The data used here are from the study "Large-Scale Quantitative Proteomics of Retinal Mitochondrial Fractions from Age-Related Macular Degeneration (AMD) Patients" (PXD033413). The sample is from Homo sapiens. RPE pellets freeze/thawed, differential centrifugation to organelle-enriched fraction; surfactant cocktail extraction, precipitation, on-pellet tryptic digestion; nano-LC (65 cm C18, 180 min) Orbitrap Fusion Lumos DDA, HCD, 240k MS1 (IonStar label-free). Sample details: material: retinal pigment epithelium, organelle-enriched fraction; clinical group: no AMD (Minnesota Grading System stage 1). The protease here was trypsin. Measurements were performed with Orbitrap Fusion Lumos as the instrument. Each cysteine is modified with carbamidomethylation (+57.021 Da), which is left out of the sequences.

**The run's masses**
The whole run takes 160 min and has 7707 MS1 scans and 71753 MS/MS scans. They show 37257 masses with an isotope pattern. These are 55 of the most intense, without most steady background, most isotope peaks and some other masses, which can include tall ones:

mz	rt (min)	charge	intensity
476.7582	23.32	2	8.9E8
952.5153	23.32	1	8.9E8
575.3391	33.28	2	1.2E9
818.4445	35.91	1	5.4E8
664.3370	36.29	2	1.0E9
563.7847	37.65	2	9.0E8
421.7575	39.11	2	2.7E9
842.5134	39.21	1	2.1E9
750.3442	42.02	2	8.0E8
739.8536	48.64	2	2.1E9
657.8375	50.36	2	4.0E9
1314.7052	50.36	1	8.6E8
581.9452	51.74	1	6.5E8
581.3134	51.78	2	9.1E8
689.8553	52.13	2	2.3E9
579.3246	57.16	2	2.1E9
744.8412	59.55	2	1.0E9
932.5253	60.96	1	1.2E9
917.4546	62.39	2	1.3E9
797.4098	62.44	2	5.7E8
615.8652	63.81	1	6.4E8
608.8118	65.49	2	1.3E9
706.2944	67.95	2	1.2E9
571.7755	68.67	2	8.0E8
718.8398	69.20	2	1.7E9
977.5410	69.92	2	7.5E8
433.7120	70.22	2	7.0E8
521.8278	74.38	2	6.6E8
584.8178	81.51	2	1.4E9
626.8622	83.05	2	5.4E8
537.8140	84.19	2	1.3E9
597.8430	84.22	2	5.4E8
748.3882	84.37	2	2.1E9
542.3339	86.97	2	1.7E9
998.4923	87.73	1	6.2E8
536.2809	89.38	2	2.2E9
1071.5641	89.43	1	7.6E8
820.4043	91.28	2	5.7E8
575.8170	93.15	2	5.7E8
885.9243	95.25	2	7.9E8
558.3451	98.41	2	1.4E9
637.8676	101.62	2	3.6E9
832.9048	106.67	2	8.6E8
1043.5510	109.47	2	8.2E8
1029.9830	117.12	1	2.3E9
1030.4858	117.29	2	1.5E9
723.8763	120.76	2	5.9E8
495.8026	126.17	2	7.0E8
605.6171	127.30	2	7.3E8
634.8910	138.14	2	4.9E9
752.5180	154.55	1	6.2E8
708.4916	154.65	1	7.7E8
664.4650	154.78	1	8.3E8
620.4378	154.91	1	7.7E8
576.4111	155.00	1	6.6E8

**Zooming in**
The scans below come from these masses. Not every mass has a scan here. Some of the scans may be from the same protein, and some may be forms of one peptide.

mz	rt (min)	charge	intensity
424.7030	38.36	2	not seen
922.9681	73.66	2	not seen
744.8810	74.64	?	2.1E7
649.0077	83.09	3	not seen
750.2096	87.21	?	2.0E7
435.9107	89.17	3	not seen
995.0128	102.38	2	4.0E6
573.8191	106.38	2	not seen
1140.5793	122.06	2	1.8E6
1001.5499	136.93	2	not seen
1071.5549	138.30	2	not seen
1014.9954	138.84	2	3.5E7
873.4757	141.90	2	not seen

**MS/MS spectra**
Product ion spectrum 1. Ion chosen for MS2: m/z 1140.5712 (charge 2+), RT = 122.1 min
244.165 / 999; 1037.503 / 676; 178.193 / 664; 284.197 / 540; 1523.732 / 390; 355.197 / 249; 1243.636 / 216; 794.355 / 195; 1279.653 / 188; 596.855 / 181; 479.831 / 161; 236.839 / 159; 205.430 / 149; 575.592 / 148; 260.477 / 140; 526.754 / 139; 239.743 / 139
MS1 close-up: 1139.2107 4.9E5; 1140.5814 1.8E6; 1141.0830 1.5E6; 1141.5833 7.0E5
Plausible peptides:
  GLLLSCIEDKNPCIFFEPK (90%)
Ions assigned: 244.165 = y2, 284.197 = b3, 355.197 = y3-18, 794.355 = internal PCIFFE, 1037.503 = y8, 1243.636 = b11, 1279.653 = y10, 1523.732 = y12

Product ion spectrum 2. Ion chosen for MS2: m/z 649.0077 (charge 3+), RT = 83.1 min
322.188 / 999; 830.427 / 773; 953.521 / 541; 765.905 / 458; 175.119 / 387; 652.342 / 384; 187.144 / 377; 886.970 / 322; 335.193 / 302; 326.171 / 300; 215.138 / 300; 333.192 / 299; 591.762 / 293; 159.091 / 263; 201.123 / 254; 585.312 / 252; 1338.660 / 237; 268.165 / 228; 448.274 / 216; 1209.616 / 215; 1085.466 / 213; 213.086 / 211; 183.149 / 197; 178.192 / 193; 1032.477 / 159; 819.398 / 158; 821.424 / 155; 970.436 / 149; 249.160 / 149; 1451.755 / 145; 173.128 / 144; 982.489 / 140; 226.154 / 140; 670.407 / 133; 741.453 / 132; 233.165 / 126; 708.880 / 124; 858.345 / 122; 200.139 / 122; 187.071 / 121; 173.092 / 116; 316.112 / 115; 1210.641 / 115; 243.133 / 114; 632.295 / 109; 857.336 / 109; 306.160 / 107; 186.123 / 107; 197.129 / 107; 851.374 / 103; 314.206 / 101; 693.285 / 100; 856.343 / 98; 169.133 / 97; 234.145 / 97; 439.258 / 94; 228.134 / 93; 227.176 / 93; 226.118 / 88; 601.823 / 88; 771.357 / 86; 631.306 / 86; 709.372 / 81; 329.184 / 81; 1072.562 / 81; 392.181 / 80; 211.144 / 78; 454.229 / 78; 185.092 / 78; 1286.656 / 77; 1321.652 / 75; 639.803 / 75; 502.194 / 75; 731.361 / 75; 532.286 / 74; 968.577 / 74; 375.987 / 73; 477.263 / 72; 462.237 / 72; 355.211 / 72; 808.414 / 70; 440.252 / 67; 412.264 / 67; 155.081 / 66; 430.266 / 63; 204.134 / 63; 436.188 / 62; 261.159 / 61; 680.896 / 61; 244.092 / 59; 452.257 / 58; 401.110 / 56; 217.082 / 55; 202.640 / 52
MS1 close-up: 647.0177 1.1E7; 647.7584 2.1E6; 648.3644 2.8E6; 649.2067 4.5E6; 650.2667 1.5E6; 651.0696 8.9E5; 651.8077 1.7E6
Plausible peptides:
  ATLENITNLRPVGEDFR (99%)
Ions assigned: 155.081 = b2-18, 173.092 = b2, 175.119 = y1, 268.165 = b3-18, 322.188 = y2, 329.184 = internal NIT, 601.823 = y10^2, 652.342 = y11^2, 708.880 = y12^2, 765.905 = y13^2, 819.398 = y7, 821.424 = y14-18^2, 830.427 = y14^2, 886.970 = y15^2, 1286.656 = y11-17

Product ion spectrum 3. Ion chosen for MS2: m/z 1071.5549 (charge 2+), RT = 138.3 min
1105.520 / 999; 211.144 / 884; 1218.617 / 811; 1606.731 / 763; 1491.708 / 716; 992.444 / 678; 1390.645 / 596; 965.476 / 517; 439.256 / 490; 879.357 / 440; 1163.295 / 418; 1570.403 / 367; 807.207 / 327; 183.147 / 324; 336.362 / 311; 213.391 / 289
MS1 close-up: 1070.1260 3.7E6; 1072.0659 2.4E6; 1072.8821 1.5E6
Plausible peptides:
  LVPLLDTGDIIID(-18.01)GGNSEYR (20%)
  LVPLLDTGDIIIDGGNS(-18.01)EYR (10%)
  LVPLLDTGDIIIDGGNSE(-18.01)YR (5%)
Localization is not certain.
Ions assigned, assuming the first: 183.147 = internal PL-28, 211.144 = internal PL, 439.256 = internal PLLD, 879.357 = y8, 965.476 = y18^2, 992.444 = y9, 1105.520 = y10, 1218.617 = y11, 1390.645 = y13, 1491.708 = y14, 1606.731 = y15

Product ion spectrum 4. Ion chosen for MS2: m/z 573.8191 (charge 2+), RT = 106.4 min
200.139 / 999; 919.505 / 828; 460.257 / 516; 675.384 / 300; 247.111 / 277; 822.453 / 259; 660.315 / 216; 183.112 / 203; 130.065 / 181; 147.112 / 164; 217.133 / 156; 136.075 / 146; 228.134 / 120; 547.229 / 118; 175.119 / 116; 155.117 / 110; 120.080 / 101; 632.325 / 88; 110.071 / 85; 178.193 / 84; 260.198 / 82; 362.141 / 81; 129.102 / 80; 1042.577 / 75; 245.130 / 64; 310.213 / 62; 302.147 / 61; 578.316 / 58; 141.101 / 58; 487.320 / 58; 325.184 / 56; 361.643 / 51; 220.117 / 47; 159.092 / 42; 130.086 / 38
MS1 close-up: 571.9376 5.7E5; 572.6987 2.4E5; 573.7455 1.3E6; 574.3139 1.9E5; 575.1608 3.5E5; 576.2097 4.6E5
Plausible peptides:
  NLPFGMNIIK (99%)
Ions assigned: 120.080 = immonium F, 129.102 = y1-18, 130.086 = y1-17, 147.112 = y1, 200.139 = a2, 217.133 = internal PF-28, 228.134 = b2, 245.130 = internal PF, 260.198 = y2, 302.147 = internal PFG, 325.184 = b3, 460.257 = y8^2, 487.320 = y4, 547.229 = internal PFGMN, 632.325 = a6, 660.315 = b6, 675.384 = y6, 822.453 = y7, 919.505 = y8

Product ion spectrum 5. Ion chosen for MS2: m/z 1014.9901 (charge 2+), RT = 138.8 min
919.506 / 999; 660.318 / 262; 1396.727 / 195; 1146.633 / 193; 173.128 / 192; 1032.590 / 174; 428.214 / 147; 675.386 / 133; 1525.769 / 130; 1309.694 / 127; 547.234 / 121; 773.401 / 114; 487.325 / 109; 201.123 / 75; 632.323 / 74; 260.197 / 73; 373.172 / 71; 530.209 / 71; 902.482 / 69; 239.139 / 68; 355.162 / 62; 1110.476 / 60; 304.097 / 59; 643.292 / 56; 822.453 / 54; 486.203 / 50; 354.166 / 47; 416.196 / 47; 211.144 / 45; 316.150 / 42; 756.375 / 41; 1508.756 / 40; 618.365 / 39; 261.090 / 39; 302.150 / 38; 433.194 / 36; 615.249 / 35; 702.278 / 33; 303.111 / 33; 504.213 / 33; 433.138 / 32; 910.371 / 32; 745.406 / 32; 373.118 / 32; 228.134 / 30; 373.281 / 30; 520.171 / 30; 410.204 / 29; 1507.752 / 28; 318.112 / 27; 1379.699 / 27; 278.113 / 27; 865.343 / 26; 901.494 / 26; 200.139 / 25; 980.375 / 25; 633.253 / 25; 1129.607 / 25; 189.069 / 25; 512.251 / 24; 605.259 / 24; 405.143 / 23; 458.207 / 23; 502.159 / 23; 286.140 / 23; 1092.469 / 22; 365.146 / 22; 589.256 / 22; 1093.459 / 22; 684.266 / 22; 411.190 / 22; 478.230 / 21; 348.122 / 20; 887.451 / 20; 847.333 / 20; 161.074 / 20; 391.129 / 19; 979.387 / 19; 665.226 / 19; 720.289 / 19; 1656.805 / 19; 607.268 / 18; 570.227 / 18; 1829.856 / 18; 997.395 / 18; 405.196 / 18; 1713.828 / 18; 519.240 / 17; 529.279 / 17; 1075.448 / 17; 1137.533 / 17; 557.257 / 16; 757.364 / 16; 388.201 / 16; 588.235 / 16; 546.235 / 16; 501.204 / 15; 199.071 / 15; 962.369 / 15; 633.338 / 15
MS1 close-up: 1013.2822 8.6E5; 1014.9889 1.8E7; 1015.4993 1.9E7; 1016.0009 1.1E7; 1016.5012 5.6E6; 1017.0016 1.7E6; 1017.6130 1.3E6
Against scan 4, the neutral mass is about 882.34 Da heavier. The peaks in common include scan 4's y2, y4, y6, y7 and y8. Shifted by that mass: that scan's b2 to 1110.476 (b10 here).
Plausible peptides:
  SLDGMESYNLPFGMNIIK (99%)
Ions assigned: 161.074 = internal GM-28, 173.128 = a2, 189.069 = internal GM, 200.139 = internal NL-28, 201.123 = b2, 211.144 = internal LP, 228.134 = internal NL, 260.197 = y2, 261.090 = internal ME, 278.113 = internal YN, 286.140 = internal LDG, 302.150 = internal PFG, 303.111 = internal GMN, 304.097 = internal DGM, 316.150 = b3, 318.112 = internal GME, 348.122 = internal MES, 355.162 = b4-18, 365.146 = internal SYN, 373.172 = b4, 373.281 = y3, 405.143 = internal GMES, 416.196 = internal GMNI, 433.138 = internal DGME, 478.230 = internal SYNL, 486.203 = b5-18, 487.325 = y4, 504.213 = b5, 547.234 = internal PFGMN, 605.259 = a6, 615.249 = b6-18, 618.365 = y5, 633.253 = b6, 660.318 = internal PFGMNI, 675.386 = y6, 702.278 = b7-18, 720.289 = b7, 822.453 = y7, 865.343 = b8-18, 902.482 = y8-17, 919.506 = y8, 979.387 = b9-18, 980.375 = b9-17, 997.395 = b9, 1032.590 = y9, 1092.469 = b10-18, 1093.459 = b10-17, 1110.476 = b10, 1129.607 = y10-17, 1146.633 = y10, 1309.694 = y11, 1379.699 = y12-17, 1396.727 = y12, 1507.752 = y13-18, 1508.756 = y13-17, 1525.769 = y13, 1656.805 = y14, 1713.828 = y15

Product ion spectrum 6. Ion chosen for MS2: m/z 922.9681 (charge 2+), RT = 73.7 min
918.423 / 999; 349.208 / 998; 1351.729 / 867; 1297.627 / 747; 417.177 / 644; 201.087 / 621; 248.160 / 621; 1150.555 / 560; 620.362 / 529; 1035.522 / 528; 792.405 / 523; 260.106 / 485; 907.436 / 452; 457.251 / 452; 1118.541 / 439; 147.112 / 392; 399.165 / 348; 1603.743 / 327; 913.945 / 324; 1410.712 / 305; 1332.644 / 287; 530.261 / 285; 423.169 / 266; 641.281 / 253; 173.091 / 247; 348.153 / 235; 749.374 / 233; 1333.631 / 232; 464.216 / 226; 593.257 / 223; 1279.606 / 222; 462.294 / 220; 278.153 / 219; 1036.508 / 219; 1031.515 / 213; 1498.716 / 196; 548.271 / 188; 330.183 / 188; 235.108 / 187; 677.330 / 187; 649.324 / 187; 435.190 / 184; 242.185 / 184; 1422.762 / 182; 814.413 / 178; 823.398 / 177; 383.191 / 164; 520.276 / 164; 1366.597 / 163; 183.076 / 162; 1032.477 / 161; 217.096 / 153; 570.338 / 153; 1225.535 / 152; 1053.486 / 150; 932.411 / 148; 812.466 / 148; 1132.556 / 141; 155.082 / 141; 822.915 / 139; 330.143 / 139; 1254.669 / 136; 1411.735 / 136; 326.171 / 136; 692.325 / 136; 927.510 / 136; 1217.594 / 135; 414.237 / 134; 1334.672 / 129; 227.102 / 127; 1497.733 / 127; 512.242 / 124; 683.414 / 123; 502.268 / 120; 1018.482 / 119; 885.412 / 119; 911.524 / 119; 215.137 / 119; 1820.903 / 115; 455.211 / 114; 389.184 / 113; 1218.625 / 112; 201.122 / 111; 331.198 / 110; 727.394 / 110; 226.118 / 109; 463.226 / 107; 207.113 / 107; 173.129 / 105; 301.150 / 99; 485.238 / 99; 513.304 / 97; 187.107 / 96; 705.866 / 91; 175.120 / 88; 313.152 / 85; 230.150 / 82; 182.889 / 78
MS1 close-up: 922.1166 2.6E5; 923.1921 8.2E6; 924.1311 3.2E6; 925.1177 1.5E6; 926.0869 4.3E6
Plausible peptides:
  LKGDVDVSLPEVEGEMK (99%)
Ions assigned: 147.112 = y1, 242.185 = b2, 278.153 = y2, 389.184 = y3-18, 414.237 = b4, 464.216 = y4, 513.304 = b5, 593.257 = y5, 692.325 = y6, 727.394 = b7, 918.423 = y8, 927.510 = b9, 1031.515 = y9, 1118.541 = y10, 1217.594 = y11, 1332.644 = y12, 1603.743 = y15
Apparently also in the isolation window: EAFSLFDKDGDGTITTK (2+), giving 201.087 = b2, 248.160 = y2, 348.153 = b3, 349.208 = y3, 435.190 = b4, 462.294 = y4, 548.271 = b5, 620.362 = y6, 792.405 = y8, 907.436 = y9, 1035.522 = y10, 1053.486 = b9, 1150.555 = y11, 1225.535 = b11, 1297.627 = y12, 1410.712 = y13, 1497.733 = y14

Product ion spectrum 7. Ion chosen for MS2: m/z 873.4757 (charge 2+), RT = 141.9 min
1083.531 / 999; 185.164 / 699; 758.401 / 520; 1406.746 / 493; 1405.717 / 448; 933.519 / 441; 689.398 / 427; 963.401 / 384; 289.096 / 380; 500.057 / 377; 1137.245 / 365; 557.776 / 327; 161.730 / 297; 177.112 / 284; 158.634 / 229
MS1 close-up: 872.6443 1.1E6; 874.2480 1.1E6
Plausible peptides:
  VIQCGAALMLALGMIGK (60%)
Ions assigned: 185.164 = a2, 289.096 = internal CGA, 689.398 = y7, 933.519 = y9, 1405.717 = y14

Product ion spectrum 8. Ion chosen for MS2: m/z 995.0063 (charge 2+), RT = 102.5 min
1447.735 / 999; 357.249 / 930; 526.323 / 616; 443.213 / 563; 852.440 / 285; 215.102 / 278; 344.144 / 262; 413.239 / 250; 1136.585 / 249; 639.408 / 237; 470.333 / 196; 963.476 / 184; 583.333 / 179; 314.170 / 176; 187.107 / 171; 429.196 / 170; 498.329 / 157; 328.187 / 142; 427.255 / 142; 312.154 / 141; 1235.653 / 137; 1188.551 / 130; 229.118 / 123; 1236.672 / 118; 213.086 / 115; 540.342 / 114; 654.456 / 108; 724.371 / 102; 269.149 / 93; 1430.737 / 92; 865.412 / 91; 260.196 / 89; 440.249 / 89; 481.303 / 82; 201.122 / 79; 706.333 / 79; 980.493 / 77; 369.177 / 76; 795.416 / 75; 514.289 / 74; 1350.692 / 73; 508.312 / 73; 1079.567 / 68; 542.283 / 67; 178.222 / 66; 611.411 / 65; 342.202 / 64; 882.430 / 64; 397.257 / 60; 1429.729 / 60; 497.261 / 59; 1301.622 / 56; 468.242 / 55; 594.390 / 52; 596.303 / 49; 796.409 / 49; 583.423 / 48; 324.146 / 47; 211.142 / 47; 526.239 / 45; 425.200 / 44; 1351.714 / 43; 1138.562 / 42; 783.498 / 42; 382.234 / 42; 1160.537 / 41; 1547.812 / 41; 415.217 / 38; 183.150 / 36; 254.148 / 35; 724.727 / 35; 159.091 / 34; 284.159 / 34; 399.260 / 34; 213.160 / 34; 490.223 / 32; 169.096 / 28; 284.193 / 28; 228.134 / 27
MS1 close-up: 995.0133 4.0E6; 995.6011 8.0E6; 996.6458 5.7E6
Plausible peptides:
  VDIDVPDVGVQGPDWHLK (99%)
Ions assigned: 159.091 = immonium W, 187.107 = a2, 215.102 = b2, 260.196 = y2, 312.154 = internal DVP, 328.187 = b3, 344.144 = internal DID, 369.177 = internal PDVG, 397.257 = y3, 415.217 = a4, 425.200 = b4-18, 443.213 = b4, 468.242 = internal PDVGV, 514.289 = a5, 542.283 = b5, 583.333 = y4, 596.303 = internal PDVGVQ, 724.371 = y13^2, 795.416 = y6, 852.440 = y7, 865.412 = b16^2, 963.476 = y8-17, 980.493 = y8, 1079.567 = y9, 1136.585 = y10, 1235.653 = y11, 1350.692 = y12, 1429.729 = y13-18, 1430.737 = y13-18 iso1, 1447.735 = y13

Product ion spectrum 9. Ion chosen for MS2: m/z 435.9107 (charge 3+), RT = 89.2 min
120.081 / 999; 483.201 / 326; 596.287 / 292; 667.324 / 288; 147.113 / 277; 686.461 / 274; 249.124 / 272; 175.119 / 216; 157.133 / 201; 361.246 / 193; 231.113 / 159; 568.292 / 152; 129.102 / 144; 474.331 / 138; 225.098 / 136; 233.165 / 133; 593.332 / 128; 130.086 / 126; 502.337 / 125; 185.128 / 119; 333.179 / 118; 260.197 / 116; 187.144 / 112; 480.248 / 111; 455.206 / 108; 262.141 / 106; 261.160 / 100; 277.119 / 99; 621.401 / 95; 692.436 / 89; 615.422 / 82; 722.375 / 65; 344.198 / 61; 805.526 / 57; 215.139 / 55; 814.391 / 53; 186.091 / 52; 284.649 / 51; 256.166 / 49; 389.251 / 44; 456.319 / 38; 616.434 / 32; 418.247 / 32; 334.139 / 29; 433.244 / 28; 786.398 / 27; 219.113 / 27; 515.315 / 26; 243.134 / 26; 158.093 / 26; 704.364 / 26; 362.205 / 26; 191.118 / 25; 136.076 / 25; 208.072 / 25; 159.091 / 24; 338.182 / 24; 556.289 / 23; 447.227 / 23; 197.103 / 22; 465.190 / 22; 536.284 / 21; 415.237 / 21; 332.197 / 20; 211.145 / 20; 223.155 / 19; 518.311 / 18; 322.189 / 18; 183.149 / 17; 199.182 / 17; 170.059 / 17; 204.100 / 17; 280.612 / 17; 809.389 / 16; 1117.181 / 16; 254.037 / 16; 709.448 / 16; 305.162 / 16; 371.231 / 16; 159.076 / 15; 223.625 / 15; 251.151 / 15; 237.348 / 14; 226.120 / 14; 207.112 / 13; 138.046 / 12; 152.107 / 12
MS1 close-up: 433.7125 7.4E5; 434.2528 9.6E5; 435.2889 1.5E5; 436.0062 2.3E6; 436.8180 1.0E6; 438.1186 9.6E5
Plausible peptides:
  EFSHIAFLTIK (99%)
Ions assigned: 120.081 = immonium F, 129.102 = y1-18, 130.086 = y1-17, 147.113 = y1, 157.133 = internal IA-28, 185.128 = internal IA, 187.144 = internal LT-28, 191.118 = internal AF-28, 197.103 = internal SH-28, 215.139 = internal LT, 219.113 = internal AF, 223.155 = internal HI-28, 225.098 = internal SH, 233.165 = internal FL-28, 249.124 = a2, 251.151 = internal HI, 260.197 = y2, 261.160 = internal FL, 277.119 = b2, 322.189 = internal HIA, 332.197 = internal IAF, 338.182 = internal SHI, 361.246 = y3, 433.244 = internal AFLT, 456.319 = y4-18, 474.331 = y4, 483.201 = b4-18, 515.315 = y9^2, 596.287 = b5-18, 621.401 = y5, 667.324 = b6-18, 692.436 = y6, 805.526 = y7, 814.391 = b7-18

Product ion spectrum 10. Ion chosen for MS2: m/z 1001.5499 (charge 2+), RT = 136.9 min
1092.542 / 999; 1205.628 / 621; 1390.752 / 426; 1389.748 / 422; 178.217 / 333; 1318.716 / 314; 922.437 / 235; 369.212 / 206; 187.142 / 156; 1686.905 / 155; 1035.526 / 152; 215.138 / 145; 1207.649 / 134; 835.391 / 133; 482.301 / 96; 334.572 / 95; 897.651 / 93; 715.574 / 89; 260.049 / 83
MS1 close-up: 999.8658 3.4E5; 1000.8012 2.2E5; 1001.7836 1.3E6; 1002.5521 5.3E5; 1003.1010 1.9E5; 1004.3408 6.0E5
Plausible peptides:
  TITPTVALIGLSGFQAAGER (90%)
Ions assigned: 187.142 = a2, 215.138 = b2, 369.212 = internal PTVA, 835.391 = y8, 922.437 = y9, 1035.526 = y10, 1092.542 = y11, 1205.628 = y12, 1318.716 = y13, 1389.748 = y14, 1390.752 = y14 iso1, 1686.905 = y17

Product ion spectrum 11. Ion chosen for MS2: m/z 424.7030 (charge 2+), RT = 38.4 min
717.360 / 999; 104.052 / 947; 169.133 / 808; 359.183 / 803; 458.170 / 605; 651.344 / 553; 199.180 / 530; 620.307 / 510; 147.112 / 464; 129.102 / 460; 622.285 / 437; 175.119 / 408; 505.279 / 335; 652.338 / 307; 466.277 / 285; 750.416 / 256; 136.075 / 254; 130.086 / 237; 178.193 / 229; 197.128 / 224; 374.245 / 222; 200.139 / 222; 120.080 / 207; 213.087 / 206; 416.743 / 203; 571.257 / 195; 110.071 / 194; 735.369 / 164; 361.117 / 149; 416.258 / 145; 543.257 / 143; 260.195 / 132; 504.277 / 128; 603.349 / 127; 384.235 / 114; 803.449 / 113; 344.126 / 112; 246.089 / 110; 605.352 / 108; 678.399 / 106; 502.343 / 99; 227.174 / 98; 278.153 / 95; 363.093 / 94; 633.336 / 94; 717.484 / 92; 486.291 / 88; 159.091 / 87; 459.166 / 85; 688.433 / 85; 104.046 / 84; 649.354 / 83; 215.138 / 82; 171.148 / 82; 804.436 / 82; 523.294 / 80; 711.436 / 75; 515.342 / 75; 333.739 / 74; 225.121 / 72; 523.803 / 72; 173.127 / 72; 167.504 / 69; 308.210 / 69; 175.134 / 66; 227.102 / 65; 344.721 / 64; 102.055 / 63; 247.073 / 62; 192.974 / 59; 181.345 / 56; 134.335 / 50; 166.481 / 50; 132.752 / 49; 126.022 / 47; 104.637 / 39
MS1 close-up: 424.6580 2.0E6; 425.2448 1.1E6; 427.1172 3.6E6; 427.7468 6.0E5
Plausible peptides:
  MPDMNIK (99%)
Ions assigned: 104.052 = immonium M, 129.102 = y1-18, 130.086 = y1-17, 147.112 = y1, 260.195 = y2, 344.126 = b3, 359.183 = y6^2, 361.117 = internal DMN, 374.245 = y3, 458.170 = internal PDMN, 505.279 = y4, 571.257 = internal PDMNI, 620.307 = y5, 717.360 = y6

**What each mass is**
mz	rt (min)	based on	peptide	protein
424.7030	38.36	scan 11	MPDMNIK	AHNAK
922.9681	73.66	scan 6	LKGDVDVSLPEVEGEMK	AHNAK
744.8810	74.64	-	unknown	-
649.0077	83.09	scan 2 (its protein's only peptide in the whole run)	ATLENITNLRPVGEDFR	CZIB (rests on one peptide)
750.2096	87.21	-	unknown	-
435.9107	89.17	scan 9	EFSHIAFLTIK	CTSA
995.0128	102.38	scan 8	VDIDVPDVGVQGPDWHLK	AHNAK
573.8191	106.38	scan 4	NLPFGMNIIK	SLC23A2
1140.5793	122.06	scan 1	GLLLSCIEDKNPCIFFEPK	BCKDHB
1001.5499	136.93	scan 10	TITPTVALIGLSGFQAAGER	SLC23A2
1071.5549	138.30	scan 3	LVPLLDTGDIIID(-18.01)GGNSEYR (only a guess)	PGD, if the peptide is right
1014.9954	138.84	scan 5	SLDGMESYNLPFGMNIIK	SLC23A2
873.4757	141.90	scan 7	VIQCGAALMLALGMIGK (uncertain)	SLC23A2, if the peptide is right

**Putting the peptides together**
- Scans 4, 5 and 10: 3 peptides of Solute carrier family 23 member 2 (SLC23A2, Q9UGH3). These scans cover residues 246-265 and 594-611 of its 650 residues. Scan 7 may belong here too.
- Scans 6, 8 and 11: 3 peptides of Neuroblast differentiation-associated protein AHNAK (AHNAK, Q09666). These scans cover residues 1337-1353, 3004-3021 and 3533-3539 of its 5890 residues.